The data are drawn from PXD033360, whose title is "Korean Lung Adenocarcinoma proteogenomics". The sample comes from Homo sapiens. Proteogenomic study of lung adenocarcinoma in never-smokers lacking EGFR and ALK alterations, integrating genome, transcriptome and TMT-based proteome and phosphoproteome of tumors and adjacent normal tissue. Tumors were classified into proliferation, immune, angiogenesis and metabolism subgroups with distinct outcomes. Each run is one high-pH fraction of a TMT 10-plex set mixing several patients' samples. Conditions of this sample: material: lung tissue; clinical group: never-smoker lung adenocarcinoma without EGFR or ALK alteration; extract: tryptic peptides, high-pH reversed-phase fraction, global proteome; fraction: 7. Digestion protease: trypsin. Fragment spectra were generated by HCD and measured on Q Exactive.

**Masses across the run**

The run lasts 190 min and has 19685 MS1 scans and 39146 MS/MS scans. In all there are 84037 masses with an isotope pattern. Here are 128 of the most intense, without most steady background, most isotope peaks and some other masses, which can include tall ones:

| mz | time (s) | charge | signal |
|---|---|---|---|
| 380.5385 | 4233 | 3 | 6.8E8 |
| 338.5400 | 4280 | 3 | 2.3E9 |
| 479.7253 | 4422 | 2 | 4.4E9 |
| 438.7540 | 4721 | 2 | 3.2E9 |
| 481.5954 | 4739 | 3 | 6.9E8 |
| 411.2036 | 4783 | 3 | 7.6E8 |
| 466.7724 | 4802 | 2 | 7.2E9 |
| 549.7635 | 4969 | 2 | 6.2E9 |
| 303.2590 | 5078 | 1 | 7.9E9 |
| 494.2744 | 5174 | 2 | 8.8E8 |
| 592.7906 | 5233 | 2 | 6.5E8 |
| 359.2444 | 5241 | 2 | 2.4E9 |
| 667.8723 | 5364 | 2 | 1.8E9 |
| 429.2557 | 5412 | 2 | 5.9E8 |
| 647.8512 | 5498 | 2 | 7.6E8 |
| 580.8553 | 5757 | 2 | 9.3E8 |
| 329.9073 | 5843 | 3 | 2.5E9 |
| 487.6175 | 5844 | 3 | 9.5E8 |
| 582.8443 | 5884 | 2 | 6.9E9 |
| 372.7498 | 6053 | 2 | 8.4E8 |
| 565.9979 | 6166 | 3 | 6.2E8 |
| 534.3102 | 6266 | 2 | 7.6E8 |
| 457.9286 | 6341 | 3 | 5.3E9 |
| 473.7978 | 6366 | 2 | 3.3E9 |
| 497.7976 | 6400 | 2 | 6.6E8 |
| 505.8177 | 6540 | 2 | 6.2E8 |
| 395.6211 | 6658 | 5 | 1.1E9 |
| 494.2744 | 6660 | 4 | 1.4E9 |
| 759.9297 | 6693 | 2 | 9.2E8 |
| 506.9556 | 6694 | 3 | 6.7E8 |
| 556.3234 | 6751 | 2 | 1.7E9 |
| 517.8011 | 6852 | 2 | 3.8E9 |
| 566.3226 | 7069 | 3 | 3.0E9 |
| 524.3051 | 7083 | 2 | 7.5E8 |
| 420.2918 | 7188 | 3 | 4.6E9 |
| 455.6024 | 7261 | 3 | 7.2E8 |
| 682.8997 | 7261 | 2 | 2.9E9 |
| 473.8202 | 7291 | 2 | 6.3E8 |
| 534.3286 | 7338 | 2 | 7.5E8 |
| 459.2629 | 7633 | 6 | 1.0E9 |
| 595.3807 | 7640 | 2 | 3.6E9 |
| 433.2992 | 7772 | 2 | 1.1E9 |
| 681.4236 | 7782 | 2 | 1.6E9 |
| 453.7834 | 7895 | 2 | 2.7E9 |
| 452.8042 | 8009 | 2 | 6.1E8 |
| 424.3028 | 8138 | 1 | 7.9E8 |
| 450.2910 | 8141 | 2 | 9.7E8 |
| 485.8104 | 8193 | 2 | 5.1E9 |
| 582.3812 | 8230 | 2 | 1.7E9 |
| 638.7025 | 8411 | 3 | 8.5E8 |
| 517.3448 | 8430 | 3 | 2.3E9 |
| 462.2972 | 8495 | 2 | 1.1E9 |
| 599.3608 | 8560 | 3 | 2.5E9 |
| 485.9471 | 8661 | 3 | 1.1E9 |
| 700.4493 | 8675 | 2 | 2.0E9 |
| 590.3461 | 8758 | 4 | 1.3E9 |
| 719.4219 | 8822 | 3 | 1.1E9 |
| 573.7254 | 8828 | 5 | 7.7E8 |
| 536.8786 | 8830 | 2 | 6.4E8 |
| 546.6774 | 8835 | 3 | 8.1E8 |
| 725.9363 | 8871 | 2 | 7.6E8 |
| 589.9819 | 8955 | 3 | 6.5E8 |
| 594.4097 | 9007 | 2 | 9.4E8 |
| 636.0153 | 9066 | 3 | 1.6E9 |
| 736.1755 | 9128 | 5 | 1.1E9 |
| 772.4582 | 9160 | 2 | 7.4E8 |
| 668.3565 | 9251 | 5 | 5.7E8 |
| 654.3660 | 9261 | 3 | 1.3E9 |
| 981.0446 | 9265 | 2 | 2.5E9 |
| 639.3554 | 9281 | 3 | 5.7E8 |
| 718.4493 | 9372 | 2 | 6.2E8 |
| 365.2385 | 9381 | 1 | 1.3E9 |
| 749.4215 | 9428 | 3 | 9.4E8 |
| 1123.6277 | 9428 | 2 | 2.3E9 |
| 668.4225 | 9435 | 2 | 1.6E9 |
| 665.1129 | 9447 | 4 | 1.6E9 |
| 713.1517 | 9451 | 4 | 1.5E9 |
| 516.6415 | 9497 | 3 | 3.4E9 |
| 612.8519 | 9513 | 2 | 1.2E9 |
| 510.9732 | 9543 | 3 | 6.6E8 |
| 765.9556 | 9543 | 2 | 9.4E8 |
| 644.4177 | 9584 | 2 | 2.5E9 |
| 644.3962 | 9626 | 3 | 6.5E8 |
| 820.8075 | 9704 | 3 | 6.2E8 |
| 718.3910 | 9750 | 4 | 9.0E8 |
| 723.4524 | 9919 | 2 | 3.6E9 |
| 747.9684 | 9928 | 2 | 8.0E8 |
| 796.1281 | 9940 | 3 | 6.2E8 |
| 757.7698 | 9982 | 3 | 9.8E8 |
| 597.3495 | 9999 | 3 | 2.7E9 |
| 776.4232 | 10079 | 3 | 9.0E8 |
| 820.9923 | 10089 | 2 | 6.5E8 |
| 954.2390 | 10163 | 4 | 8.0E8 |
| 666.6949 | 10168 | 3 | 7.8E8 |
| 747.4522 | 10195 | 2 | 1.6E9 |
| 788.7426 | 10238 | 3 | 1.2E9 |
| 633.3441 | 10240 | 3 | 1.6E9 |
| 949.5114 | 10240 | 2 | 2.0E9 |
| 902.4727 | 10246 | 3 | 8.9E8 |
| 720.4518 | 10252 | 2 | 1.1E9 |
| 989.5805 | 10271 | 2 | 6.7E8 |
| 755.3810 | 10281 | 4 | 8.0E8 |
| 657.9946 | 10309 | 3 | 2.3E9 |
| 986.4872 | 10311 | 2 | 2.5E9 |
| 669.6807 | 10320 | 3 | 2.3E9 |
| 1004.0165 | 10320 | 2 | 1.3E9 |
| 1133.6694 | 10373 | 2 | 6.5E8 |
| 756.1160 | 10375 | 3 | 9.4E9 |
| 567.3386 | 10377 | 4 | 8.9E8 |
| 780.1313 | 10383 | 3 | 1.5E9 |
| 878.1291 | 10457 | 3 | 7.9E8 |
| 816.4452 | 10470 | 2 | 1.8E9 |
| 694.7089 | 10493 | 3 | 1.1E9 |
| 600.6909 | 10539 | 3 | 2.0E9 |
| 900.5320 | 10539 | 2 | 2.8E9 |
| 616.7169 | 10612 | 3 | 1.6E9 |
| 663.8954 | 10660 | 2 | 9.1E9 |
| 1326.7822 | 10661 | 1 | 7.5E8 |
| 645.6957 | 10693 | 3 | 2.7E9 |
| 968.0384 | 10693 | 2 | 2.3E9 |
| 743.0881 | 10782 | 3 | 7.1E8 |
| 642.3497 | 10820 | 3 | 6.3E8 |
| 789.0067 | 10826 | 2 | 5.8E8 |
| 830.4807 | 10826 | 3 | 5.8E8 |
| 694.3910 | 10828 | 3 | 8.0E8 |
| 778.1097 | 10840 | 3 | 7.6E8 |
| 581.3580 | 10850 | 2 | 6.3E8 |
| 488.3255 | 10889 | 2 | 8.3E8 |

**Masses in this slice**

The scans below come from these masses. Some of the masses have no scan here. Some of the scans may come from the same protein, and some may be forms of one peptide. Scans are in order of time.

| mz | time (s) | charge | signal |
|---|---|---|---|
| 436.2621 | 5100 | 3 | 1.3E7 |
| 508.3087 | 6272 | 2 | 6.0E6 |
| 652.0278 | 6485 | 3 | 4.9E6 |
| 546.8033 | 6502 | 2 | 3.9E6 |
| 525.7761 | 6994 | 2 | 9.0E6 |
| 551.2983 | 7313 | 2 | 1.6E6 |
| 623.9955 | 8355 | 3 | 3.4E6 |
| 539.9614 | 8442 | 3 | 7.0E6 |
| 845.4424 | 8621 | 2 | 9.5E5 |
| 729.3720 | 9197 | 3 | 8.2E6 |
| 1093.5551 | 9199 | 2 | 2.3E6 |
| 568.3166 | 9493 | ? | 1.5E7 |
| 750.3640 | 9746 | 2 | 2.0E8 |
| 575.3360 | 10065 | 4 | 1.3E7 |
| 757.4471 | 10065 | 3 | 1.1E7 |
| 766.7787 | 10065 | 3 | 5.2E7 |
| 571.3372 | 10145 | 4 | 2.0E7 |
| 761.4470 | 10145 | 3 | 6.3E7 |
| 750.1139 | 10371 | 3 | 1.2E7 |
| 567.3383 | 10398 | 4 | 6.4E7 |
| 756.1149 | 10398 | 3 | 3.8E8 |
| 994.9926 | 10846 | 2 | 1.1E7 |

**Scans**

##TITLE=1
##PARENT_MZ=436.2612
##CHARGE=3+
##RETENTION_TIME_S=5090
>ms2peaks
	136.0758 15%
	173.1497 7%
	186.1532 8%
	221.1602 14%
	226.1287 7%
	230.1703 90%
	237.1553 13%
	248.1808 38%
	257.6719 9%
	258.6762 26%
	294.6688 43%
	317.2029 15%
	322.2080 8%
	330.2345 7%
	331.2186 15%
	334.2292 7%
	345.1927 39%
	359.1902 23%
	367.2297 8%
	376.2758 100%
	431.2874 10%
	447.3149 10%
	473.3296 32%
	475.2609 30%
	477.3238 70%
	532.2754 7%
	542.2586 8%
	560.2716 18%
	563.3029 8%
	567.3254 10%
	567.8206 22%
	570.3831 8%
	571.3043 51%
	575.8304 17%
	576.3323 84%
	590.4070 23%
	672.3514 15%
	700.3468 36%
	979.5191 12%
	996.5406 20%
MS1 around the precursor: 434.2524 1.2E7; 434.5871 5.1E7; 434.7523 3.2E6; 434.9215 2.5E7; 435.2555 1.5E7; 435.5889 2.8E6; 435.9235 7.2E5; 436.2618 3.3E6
Ion assignments: 376.2758 = y_1, 477.3238 = y_2, 590.4070 = y_3, 317.2029 = b_1, 237.1553 = b_2++, 294.6688 = b_3++, 359.1902 = b_4++, 571.3043 = b_3-NH3, 700.3468 = b_4-NH3, 230.1703 = whole tag
Possible sequences:
1. (+229.16)-SRDELTK(+229.16) 99%
Protein: Immunoglobulin gamma-1 heavy chain (P0DOX5) (or a close relative)

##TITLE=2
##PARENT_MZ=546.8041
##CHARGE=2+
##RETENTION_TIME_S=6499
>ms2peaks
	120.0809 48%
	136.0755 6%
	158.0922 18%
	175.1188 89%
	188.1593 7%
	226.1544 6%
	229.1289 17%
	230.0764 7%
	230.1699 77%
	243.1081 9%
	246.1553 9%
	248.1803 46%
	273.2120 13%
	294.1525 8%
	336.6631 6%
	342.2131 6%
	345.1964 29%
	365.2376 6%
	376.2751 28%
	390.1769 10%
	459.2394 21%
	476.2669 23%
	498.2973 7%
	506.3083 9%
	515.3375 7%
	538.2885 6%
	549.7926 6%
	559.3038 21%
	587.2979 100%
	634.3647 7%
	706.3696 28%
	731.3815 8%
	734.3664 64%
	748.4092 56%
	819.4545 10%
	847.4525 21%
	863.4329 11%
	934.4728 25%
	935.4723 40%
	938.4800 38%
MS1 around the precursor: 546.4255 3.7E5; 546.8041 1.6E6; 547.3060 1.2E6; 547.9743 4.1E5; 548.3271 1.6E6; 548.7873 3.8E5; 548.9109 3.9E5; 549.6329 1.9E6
Ion assignments: 175.1188 = y_1, 246.1553 = y_2, 506.3083 = y_4, 634.3647 = y_5, 748.4092 = y_6, 345.1964 = b_1, 459.2394 = b_2, 587.2979 = b_3, 734.3664 = b_4, 847.4525 = b_5, 158.0922 = y_1-NH3, 229.1289 = y_2-NH3, 342.2131 = y_3-NH3, 731.3815 = y_6-NH3, 559.3038 = a_3, 706.3696 = a_4, 819.4545 = a_5, 538.2885 = prec-NH3++, 243.1081 = NQ internal, 390.1769 = NQF internal, 120.0809 = imm(F), 230.1699 = whole tag
Possible sequences:
1. (+229.16)-DNQFLAR 99%
Protein: Nucleolar protein 14 (NOP14, P78316)

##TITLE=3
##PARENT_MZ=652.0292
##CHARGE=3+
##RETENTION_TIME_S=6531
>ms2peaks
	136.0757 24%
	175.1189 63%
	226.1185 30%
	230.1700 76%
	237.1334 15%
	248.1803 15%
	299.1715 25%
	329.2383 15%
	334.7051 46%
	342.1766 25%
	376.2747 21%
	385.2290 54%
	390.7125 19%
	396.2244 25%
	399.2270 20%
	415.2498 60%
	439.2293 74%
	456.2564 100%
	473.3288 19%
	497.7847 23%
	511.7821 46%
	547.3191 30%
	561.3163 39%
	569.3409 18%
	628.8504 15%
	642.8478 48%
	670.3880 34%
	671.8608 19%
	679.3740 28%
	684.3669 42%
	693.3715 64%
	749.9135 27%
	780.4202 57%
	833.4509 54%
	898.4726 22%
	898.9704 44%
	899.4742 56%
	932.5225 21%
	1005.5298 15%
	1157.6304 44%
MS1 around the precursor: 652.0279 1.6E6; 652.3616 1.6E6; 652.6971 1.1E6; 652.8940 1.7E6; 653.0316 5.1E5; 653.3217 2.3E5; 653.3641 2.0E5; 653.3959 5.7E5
Ion assignments: 175.1189 = y_1, 456.2564 = y_4, 569.3409 = y_5, 670.3880 = y_6, 833.4509 = y_7, 932.5225 = y_8, 1157.6304 = y_10, 415.2498 = b_2, 334.7051 = b_4++, 399.2270 = b_5++, 511.7821 = b_7++, 561.3163 = b_8++, 642.8478 = b_9++, 693.3715 = b_10++, 749.9135 = b_11++, 342.1766 = y_3-NH3, 439.2293 = y_4-NH3, 780.4202 = b_5-NH3, 390.7125 = b_5-NH3++, 1005.5298 = b_7-NH3, 684.3669 = b_10-H2O++, 226.1185 = QP internal, 136.0757 = imm(Y), 230.1700 = whole tag
Possible sequences:
1. (+229.16)-GQPREPQVYTLPPSR 99%
Protein: Immunoglobulin gamma-1 heavy chain (P0DOX5) (or a close relative)

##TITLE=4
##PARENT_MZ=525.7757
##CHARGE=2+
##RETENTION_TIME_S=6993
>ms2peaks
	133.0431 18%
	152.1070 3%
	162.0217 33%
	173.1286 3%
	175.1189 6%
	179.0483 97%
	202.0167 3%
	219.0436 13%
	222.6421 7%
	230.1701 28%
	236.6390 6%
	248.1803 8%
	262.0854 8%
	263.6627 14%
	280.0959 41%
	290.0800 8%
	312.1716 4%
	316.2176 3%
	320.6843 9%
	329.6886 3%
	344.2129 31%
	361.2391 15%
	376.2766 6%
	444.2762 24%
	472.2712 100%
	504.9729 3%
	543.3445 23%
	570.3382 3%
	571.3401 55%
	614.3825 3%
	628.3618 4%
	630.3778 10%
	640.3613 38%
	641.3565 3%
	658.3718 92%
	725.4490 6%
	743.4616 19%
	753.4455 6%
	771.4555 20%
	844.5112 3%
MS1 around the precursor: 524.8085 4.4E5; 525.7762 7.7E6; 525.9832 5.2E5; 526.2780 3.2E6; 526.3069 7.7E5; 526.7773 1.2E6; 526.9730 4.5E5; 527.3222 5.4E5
Ion assignments: 179.0483 = y_1, 280.0959 = y_2, 344.2129 = b_1, 472.2712 = b_2, 571.3401 = b_3, 658.3718 = b_4, 771.4555 = b_5, 262.0854 = y_2-H2O, 640.3613 = b_4-H2O, 753.4455 = b_5-H2O, 316.2176 = a_1, 444.2762 = a_2, 543.3445 = a_3, 630.3778 = a_4, 743.4616 = a_5, 133.0431 = imm(C(cam)), 230.1701 = whole tag
Possible sequences:
1. (+229.16)-NQVSLTC(+57.02) 99%
Protein: Immunoglobulin gamma-1 heavy chain (P0DOX5) (or a close relative)

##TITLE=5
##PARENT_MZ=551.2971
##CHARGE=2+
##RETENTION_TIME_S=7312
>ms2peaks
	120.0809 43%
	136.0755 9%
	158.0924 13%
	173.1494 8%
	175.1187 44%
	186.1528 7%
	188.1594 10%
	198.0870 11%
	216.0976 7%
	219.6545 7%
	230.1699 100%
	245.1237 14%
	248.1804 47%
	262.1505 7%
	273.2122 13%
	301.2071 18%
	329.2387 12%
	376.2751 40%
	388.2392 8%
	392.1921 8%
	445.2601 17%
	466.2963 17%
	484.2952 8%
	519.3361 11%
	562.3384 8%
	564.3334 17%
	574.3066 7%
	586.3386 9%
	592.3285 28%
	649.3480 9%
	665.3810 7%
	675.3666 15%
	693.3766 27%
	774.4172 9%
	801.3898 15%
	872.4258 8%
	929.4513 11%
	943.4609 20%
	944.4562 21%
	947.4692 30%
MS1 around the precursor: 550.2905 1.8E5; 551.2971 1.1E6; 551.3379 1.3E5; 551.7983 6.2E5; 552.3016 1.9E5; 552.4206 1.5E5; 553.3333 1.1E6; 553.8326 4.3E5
Ion assignments: 175.1187 = y_1, 262.1505 = y_2, 801.3898 = y_7, 301.2071 = b_1, 388.2392 = b_2, 445.2601 = b_3, 592.3285 = b_4, 693.3766 = b_5, 158.0924 = y_1-NH3, 245.1237 = y_2-NH3, 392.1921 = y_3-NH3, 675.3666 = b_5-H2O, 273.2122 = a_1, 564.3334 = a_4, 665.3810 = a_5, 120.0809 = imm(F), 230.1699 = whole tag
Possible sequences:
1. (+229.16)-ASGFTFSR 99%
Protein: Immunoglobulin gamma-1 heavy chain (P0DOX5)

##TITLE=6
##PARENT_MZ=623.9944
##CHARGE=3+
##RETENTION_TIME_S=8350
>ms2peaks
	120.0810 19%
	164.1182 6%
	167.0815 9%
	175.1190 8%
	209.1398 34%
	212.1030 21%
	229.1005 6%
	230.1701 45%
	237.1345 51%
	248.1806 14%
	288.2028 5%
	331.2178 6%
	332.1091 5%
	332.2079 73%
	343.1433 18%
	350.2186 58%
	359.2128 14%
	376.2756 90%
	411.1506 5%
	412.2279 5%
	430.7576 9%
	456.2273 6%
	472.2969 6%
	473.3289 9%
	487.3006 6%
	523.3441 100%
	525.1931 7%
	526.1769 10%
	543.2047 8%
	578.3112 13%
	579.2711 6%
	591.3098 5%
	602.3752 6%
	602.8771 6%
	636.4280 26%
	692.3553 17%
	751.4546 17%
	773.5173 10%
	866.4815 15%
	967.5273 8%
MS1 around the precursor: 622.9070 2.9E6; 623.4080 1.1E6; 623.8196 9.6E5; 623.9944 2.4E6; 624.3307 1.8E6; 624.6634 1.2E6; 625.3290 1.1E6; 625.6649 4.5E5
Ion assignments: 376.2756 = y_1, 523.3441 = y_2, 636.4280 = y_3, 751.4546 = y_4, 866.4815 = y_5, 967.5273 = y_6, 237.1345 = b_2, 350.2186 = b_3, 578.3112 = b_5, 692.3553 = b_6, 332.2079 = b_3-H2O, 209.1398 = a_2, 212.1030 = NP internal, 229.1005 = PM internal, 332.1091 = TDD internal, 343.1433 = PMN internal, 456.2273 = IPMN internal, 543.2047 = PNTDD internal, 120.0810 = imm(F), 230.1701 = whole tag
Possible sequences:
1. HVIPMNPNTDDLFK(+229.16) 99%
Protein: Plastin-3 (PLS3, P13797)

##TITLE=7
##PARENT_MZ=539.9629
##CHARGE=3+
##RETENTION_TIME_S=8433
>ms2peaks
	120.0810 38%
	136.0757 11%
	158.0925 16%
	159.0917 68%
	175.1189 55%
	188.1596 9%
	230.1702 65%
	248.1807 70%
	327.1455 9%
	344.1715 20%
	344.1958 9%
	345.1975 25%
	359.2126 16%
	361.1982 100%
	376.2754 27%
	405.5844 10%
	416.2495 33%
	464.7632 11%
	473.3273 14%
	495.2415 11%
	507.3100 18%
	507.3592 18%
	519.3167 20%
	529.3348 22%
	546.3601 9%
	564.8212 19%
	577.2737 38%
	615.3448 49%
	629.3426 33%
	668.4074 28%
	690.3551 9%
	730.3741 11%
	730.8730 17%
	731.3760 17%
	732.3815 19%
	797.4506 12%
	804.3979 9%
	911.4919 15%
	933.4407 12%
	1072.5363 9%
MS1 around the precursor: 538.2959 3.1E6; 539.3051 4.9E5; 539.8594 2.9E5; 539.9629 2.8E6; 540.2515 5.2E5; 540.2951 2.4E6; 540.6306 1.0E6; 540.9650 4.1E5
Ion assignments: 175.1189 = y_1, 361.1982 = y_2, 577.2737 = y_4, 690.3551 = y_5, 804.3979 = y_6, 933.4407 = y_7, 416.2495 = b_1, 529.3348 = b_2, 464.7632 = b_5++, 564.8212 = b_7++, 629.3426 = b_8++, 158.0925 = y_1-NH3, 344.1715 = y_2-NH3, 668.4074 = b_3-NH3, 797.4506 = b_4-NH3, 911.4919 = b_5-NH3, 159.0917 = imm(W), 230.1702 = whole tag
Possible sequences:
1. (+229.16)-WIRENISEWR 99%
Protein: Ribose-phosphate pyrophosphokinase 1 (PRPS1, P60891)

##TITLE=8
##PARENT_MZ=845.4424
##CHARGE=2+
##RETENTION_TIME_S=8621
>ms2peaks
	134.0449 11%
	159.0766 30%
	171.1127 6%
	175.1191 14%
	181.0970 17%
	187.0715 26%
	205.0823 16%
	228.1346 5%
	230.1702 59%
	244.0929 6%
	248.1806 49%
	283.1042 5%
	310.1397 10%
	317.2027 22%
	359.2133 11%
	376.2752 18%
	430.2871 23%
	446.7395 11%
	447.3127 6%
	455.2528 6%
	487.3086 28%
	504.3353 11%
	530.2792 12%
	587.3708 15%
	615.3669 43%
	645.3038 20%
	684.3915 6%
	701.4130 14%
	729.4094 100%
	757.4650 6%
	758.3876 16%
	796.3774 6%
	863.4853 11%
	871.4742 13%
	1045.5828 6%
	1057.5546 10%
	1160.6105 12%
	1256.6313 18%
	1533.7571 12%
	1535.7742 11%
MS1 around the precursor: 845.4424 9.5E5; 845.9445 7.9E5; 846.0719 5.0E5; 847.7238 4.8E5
Ion assignments: 175.1191 = y_1, 1045.5828 = y_8, 1160.6105 = y_9, 530.2792 = b_3, 645.3038 = b_4, 758.3876 = b_5, 871.4742 = b_6, 230.1702 = whole tag
Possible sequences:
1. (+229.16)-ANDDIIVNW(+31.99)VNR 35%
Protein: Plastin-3 (PLS3, P13797), if the peptide is right

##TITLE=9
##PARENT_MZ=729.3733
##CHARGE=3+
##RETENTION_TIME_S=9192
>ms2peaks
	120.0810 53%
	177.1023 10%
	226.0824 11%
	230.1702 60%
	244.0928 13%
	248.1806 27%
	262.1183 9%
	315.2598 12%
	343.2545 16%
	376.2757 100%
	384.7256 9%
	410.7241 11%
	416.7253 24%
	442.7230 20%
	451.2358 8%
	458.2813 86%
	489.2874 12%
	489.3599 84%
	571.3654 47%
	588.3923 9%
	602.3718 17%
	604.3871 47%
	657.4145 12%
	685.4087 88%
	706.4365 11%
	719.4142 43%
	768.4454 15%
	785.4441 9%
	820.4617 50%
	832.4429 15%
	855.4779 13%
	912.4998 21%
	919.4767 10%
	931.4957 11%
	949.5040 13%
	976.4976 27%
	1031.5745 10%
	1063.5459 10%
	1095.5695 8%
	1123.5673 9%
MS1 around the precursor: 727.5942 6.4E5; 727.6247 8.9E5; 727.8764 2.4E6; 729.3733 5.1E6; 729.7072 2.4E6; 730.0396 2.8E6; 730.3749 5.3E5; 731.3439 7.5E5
Ion assignments: 376.2757 = y_1, 489.3599 = y_2, 604.3871 = y_3, 719.4142 = y_4, 820.4617 = y_5, 949.5040 = y_6, 1063.5459 = y_7, 343.2545 = b_1, 458.2813 = b_2, 571.3654 = b_3, 685.4087 = b_4, 832.4429 = b_5, 919.4767 = b_6, 976.4976 = b_7, 1123.5673 = b_8, 931.4957 = y_6-H2O, 768.4454 = b_5-CH4SO, 855.4779 = b_6-CH4SO, 912.4998 = b_7-CH4SO, 315.2598 = a_1, 657.4145 = a_4, 1095.5695 = a_8, 226.0824 = NE-H2O internal, 244.0928 = NE internal, 262.1183 = FN internal, 120.0810 = imm(F), 230.1702 = whole tag
Possible sequences:
1. (+229.16)-IDINM(+15.99)SGFNETDDLK(+229.16) 99%
Protein: Plastin-3 (PLS3, P13797)

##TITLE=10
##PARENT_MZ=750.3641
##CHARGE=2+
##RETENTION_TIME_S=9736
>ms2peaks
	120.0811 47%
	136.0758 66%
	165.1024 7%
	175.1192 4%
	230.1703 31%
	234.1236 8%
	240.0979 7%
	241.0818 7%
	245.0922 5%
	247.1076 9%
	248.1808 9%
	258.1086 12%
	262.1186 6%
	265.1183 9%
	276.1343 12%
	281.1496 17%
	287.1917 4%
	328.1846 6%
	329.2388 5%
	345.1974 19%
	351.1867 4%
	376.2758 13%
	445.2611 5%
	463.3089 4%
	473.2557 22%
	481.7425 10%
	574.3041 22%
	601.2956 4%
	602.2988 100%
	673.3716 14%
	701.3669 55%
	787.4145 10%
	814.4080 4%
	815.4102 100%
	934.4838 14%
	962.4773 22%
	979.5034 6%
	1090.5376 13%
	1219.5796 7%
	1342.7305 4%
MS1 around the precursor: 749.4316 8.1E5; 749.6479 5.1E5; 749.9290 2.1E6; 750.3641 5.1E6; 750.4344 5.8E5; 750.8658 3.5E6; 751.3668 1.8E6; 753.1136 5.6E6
Ion assignments: 281.1496 = y_2, 345.1974 = b_1, 473.2557 = b_2, 602.2988 = b_3, 701.3669 = b_4, 815.4102 = b_5, 962.4773 = b_6, 1090.5376 = b_7, 1219.5796 = b_8, 445.2611 = a_2, 574.3041 = a_3, 673.3716 = a_4, 787.4145 = a_5, 934.4838 = a_6, 234.1236 = NF-CO internal, 240.0979 = QE-H2O internal, 258.1086 = QE internal, 262.1186 = NF internal, 276.1343 = FQ internal, 120.0811 = imm(F), 136.0758 = imm(Y), 230.1703 = whole tag
Possible sequences:
1. (+229.16)-DQEVNFQEYV 99%
Protein: Protein S100-A6 (S100A6, P06703)

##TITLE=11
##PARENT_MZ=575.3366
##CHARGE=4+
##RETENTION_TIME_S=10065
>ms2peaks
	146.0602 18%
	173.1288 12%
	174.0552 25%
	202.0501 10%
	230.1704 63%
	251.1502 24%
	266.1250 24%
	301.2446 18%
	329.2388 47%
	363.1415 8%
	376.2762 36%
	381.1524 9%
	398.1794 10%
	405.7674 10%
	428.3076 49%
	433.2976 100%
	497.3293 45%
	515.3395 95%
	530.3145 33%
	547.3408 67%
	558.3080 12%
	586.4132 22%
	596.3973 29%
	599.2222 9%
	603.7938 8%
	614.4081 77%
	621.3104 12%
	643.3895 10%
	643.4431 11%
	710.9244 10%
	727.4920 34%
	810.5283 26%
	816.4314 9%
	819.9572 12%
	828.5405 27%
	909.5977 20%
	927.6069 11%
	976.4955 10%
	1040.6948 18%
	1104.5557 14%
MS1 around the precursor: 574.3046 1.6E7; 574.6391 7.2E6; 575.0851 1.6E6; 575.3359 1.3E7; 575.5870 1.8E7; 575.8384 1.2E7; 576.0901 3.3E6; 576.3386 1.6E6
Ion assignments: 376.2762 = y_1, 433.2976 = y_2, 547.3408 = y_3, 329.2388 = b_1, 428.3076 = b_2, 515.3395 = b_3, 614.4081 = b_4, 727.4920 = b_5, 828.5405 = b_6, 927.6069 = b_7, 1040.6948 = b_8, 710.9244 = b_11++, 819.9572 = b_12++, 530.3145 = y_3-NH3, 976.4955 = y_6-NH3, 1104.5557 = y_7-NH3, 621.3104 = y_8-NH3++, 497.3293 = b_3-H2O, 596.3973 = b_4-H2O, 810.5283 = b_6-H2O, 909.5977 = b_7-H2O, 301.2446 = a_1, 586.4132 = a_4, 251.1502 = LH internal, 266.1250 = HQ internal, 381.1524 = HQD internal, 599.2222 = HQDW(+31.99) internal, 230.1704 = whole tag
Possible sequences:
1. (+229.16)-VVSVLTVLHQDW(+31.99)LNGK(+229.16) 90%
Protein: Immunoglobulin gamma-1 heavy chain (P0DOX5) (or a close relative)

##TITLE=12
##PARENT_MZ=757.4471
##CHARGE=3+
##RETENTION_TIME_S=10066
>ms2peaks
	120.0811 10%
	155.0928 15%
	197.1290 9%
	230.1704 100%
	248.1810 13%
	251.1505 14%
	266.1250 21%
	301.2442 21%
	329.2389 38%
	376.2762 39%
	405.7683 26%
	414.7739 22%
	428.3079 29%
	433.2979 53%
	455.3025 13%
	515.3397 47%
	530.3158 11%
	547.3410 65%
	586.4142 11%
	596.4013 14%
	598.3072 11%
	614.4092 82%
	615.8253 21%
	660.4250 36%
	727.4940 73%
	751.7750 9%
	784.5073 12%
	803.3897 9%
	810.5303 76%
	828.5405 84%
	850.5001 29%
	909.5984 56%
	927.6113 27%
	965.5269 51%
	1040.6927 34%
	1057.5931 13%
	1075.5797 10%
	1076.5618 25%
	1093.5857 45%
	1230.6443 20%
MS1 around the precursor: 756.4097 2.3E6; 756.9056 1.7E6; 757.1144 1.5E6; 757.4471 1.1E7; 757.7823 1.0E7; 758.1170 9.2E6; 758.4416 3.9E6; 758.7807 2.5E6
Compared with scan 11, this peptide measures about 28.00 Da lighter. The peaks in common include scan 11's b_4, b_5, b_6, b_7, b_8, y_1, y_2 and y_3.
Ion assignments: 376.2762 = y_1, 433.2979 = y_2, 547.3410 = y_3, 660.4250 = y_4, 850.5001 = y_5, 965.5269 = y_6, 1093.5857 = y_7, 1230.6443 = y_8, 615.8253 = y_8++, 329.2389 = b_1, 428.3079 = b_2, 515.3397 = b_3, 614.4092 = b_4, 727.4940 = b_5, 828.5405 = b_6, 927.6113 = b_7, 1040.6927 = b_8, 530.3158 = y_3-NH3, 1075.5797 = y_7-H2O, 1076.5618 = y_7-NH3, 596.4013 = b_4-H2O, 810.5303 = b_6-H2O, 909.5984 = b_7-H2O, 301.2442 = a_1, 586.4142 = a_4, 751.7750 = prec-NH3+++, 251.1505 = LH internal, 266.1250 = HQ internal, 230.1704 = whole tag
Possible sequences:
1. (+229.16)-VVSVLTVLHQDW(+3.99)LNGK(+229.16) 90%
Protein: Immunoglobulin gamma-1 heavy chain (P0DOX5) (or a close relative)

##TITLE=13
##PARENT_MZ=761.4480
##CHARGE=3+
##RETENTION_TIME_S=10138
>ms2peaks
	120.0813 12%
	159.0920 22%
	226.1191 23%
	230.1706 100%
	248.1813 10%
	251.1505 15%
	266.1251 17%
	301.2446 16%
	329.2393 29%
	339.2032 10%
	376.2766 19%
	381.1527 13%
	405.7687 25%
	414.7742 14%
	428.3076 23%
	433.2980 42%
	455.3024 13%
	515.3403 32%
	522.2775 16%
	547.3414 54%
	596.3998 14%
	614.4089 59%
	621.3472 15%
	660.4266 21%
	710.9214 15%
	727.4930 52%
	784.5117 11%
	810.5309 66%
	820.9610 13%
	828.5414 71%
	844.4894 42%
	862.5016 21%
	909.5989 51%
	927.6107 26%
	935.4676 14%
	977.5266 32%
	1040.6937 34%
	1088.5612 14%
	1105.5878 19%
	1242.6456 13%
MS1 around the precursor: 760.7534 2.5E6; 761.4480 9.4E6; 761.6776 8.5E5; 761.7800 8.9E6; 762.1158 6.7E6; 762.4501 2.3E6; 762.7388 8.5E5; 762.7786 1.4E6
Against scan 12, the neutral mass is about 12.00 Da heavier. Recurring here: scan 12's b_5, b_6, b_7, b_8, y_1, y_2, y_3 and y_4. Shifted by that mass: scan 12's y_5 to 862.5016, y_6 to 977.5266, y_7 to 1105.5878, y_8 to 1242.6456.
Ion assignments: 376.2766 = y_1, 433.2980 = y_2, 547.3414 = y_3, 660.4266 = y_4, 862.5016 = y_5, 977.5266 = y_6, 1105.5878 = y_7, 1242.6456 = y_8, 329.2393 = b_1, 428.3076 = b_2, 515.3403 = b_3, 614.4089 = b_4, 727.4930 = b_5, 828.5414 = b_6, 927.6107 = b_7, 1040.6937 = b_8, 710.9214 = b_11++, 1088.5612 = y_7-NH3, 596.3998 = b_4-H2O, 810.5309 = b_6-H2O, 909.5989 = b_7-H2O, 301.2446 = a_1, 251.1505 = LH internal, 266.1251 = HQ internal, 381.1527 = HQD internal, 159.0920 = imm(W), 230.1706 = whole tag
Possible sequences:
1. (+229.16)-VVSVLTVLHQDW(+15.99)LNGK(+229.16) 90%
Protein: Immunoglobulin gamma-1 heavy chain (P0DOX5) (or a close relative)

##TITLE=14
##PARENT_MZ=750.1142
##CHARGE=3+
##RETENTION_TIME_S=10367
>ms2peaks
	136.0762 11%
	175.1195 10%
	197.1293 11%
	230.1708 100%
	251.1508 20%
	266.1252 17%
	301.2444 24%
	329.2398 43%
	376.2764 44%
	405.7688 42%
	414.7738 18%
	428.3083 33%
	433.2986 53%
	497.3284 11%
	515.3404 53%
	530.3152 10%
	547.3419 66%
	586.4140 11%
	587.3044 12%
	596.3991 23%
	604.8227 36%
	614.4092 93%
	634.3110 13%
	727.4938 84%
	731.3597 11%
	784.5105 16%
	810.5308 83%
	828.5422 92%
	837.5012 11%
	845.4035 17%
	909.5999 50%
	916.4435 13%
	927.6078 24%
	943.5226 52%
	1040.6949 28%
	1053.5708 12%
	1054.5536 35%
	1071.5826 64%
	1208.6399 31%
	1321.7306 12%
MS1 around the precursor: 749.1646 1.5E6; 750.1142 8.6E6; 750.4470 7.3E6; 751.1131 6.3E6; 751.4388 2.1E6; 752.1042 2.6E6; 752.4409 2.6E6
Against scan 12, the neutral mass is about 22.00 Da lighter. Shared peaks include scan 12's b_4, b_5, b_6, b_7, b_8, y_1, y_2 and y_3. Moved by the same mass, divided by the ion's charge: scan 12's y_6 to 943.5226, y_7 to 1071.5826, y_8 to 1208.6399, y_8++ to 604.8227.
Ion assignments: 376.2764 = y_1, 433.2986 = y_2, 547.3419 = y_3, 943.5226 = y_6, 1071.5826 = y_7, 1208.6399 = y_8, 604.8227 = y_8++, 1321.7306 = y_9, 329.2398 = b_1, 428.3083 = b_2, 515.3404 = b_3, 614.4092 = b_4, 727.4938 = b_5, 828.5422 = b_6, 927.6078 = b_7, 1040.6949 = b_8, 530.3152 = y_3-NH3, 1053.5708 = y_7-H2O, 1054.5536 = y_7-NH3, 497.3284 = b_3-H2O, 596.3991 = b_4-H2O, 810.5308 = b_6-H2O, 909.5999 = b_7-H2O, 301.2444 = a_1, 586.4140 = a_4, 251.1508 = LH internal, 266.1252 = HQ internal, 230.1708 = whole tag
Possible sequences:
1. (+229.16)-VVSVLTVLHQD(-18.01)WLNGK(+229.16) 85%
Protein: Immunoglobulin gamma-1 heavy chain (P0DOX5) (or a close relative)

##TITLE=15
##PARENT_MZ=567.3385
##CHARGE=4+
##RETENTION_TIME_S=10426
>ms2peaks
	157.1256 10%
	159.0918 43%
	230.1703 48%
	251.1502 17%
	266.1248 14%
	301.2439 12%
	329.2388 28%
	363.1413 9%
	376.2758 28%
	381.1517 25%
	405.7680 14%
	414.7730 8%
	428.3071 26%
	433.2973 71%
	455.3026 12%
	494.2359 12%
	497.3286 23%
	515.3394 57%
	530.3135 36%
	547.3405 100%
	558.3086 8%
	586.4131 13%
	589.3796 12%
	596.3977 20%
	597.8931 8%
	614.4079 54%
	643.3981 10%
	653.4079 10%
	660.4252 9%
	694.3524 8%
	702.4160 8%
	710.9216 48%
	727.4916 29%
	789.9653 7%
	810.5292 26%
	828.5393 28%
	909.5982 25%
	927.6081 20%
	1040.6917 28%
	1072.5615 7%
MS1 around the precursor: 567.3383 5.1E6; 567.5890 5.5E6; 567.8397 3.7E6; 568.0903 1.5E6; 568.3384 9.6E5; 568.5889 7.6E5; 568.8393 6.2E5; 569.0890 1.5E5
Compared with scan 12, this peptide measures about 3.99 Da lighter. The peaks in common include that scan's b_5, b_6, b_7, b_8, y_1, y_2, y_3 and y_4.
Ion assignments: 376.2758 = y_1, 433.2973 = y_2, 547.3405 = y_3, 660.4252 = y_4, 329.2388 = b_1, 428.3071 = b_2, 515.3394 = b_3, 614.4079 = b_4, 727.4916 = b_5, 828.5393 = b_6, 927.6081 = b_7, 1040.6917 = b_8, 589.3796 = b_9++, 653.4079 = b_10++, 710.9216 = b_11++, 530.3135 = y_3-NH3, 643.3981 = y_4-NH3, 1072.5615 = y_7-NH3, 497.3286 = b_3-H2O, 596.3977 = b_4-H2O, 810.5292 = b_6-H2O, 909.5982 = b_7-H2O, 301.2439 = a_1, 586.4131 = a_4, 251.1502 = LH internal, 266.1248 = HQ internal, 381.1517 = HQD internal, 494.2359 = LHQD internal, 159.0918 = imm(W), 230.1703 = whole tag
Possible sequences:
1. (+229.16)-VVSVLTVLHQDWLNGK(+229.16) 99%
Protein: Immunoglobulin gamma-1 heavy chain (P0DOX5) (or a close relative)

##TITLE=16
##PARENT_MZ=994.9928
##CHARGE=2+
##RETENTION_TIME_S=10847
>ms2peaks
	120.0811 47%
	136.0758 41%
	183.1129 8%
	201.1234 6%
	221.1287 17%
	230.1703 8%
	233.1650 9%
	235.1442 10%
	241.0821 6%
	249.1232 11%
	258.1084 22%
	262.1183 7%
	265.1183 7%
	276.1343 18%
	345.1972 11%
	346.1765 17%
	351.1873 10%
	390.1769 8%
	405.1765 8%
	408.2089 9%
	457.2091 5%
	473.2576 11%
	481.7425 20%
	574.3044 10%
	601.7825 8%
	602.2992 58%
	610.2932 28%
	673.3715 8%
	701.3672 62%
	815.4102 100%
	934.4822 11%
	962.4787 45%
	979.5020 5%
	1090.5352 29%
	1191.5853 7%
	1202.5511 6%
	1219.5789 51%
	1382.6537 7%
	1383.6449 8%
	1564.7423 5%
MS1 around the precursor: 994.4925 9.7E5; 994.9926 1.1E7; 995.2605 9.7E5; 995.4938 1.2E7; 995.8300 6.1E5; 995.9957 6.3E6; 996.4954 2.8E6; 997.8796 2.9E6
Against scan 10, the neutral mass is about 489.26 Da heavier. The peaks in common include scan 10's b_1, b_2, b_3, b_4, b_5, b_6, b_7 and b_8.
Ion assignments: 345.1972 = b_1, 473.2576 = b_2, 602.2992 = b_3, 701.3672 = b_4, 815.4102 = b_5, 962.4787 = b_6, 1090.5352 = b_7, 1219.5789 = b_8, 1382.6537 = b_9, 1202.5511 = b_8-NH3, 1564.7423 = b_11-H2O, 574.3044 = a_3, 673.3715 = a_4, 934.4822 = a_6, 1191.5853 = a_8, 183.1129 = VT-H2O internal, 201.1234 = VT internal, 221.1287 = TF-CO internal, 249.1232 = TF internal, 258.1084 = QE internal, 262.1183 = NF internal, 276.1343 = FQ internal, 390.1769 = NFQ internal, 405.1765 = FQE internal, 120.0811 = imm(F), 136.0758 = imm(Y), 230.1703 = whole tag
Possible sequences:
1. (+229.16)-DQEVNFQEYVTFLGA 99%
Protein: Protein S100-A6 (S100A6, P06703)

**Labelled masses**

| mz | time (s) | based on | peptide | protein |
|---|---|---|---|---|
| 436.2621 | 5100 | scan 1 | (+229.16)-SRDELTK(+229.16) | Immunoglobulin gamma-1 heavy chain (P0DOX5) (or a close relative) |
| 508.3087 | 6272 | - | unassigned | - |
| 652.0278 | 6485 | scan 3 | (+229.16)-GQPREPQVYTLPPSR | Immunoglobulin gamma-1 heavy chain (P0DOX5) (or a close relative) |
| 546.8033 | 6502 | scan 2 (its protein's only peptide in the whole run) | (+229.16)-DNQFLAR | NOP14 (rests on one peptide) |
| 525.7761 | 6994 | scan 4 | (+229.16)-NQVSLTC(+57.02) | Immunoglobulin gamma-1 heavy chain (P0DOX5) (or a close relative) |
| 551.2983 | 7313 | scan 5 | (+229.16)-ASGFTFSR | Immunoglobulin gamma-1 heavy chain (P0DOX5) |
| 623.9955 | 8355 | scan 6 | HVIPMNPNTDDLFK(+229.16) | PLS3 |
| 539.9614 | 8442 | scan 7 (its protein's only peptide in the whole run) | (+229.16)-WIRENISEWR | PRPS1 (rests on one peptide) |
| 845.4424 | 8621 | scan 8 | (+229.16)-ANDDIIVNW(+31.99)VNR (only a guess) | PLS3, if the peptide is right |
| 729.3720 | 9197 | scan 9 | (+229.16)-IDINM(+15.99)SGFNETDDLK(+229.16) | PLS3 |
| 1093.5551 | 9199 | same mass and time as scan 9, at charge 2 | (+229.16)-IDINM(+15.99)SGFNETDDLK(+229.16) | PLS3 |
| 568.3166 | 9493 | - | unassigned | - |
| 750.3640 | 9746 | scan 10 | (+229.16)-DQEVNFQEYV | S100A6 |
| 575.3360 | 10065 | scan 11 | (+229.16)-VVSVLTVLHQDW(+31.99)LNGK(+229.16) | Immunoglobulin gamma-1 heavy chain (P0DOX5) (or a close relative) |
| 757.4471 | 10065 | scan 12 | (+229.16)-VVSVLTVLHQDW(+3.99)LNGK(+229.16) | Immunoglobulin gamma-1 heavy chain (P0DOX5) (or a close relative) |
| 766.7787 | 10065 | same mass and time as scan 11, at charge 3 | (+229.16)-VVSVLTVLHQDW(+31.99)LNGK(+229.16) | Immunoglobulin gamma-1 heavy chain (P0DOX5) (or a close relative) |
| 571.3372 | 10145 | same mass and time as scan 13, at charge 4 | (+229.16)-VVSVLTVLHQDW(+15.99)LNGK(+229.16) | Immunoglobulin gamma-1 heavy chain (P0DOX5) (or a close relative) |
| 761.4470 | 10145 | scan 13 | (+229.16)-VVSVLTVLHQDW(+15.99)LNGK(+229.16) | Immunoglobulin gamma-1 heavy chain (P0DOX5) (or a close relative) |
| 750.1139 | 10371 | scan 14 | (+229.16)-VVSVLTVLHQD(-18.01)WLNGK(+229.16) | Immunoglobulin gamma-1 heavy chain (P0DOX5) (or a close relative) |
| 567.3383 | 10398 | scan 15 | (+229.16)-VVSVLTVLHQDWLNGK(+229.16) | Immunoglobulin gamma-1 heavy chain (P0DOX5) (or a close relative) |
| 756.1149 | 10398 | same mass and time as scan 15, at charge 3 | (+229.16)-VVSVLTVLHQDWLNGK(+229.16) | Immunoglobulin gamma-1 heavy chain (P0DOX5) (or a close relative) |
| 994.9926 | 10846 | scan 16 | (+229.16)-DQEVNFQEYVTFLGA | S100A6 |

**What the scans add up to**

- Scans 1, 3, 4, 5, 11, 12, 13, 14 and 15: 5 peptides of Immunoglobulin gamma-1 heavy chain (P0DOX5). These scans cover residues 24-31, 304-319 and 343-369 of its 449 residues. 4 of the peptides could also come from a close relative.
- Scans 6 and 9: 2 peptides of Plastin-3 (PLS3, P13797). These scans cover residues 145-158 and 321-335 of its 630 residues. Scan 8 may belong here too.
- Scans 10 and 16: 2 peptides of Protein S100-A6 (S100A6, P06703). These scans cover residues 65-79 of its 90 residues.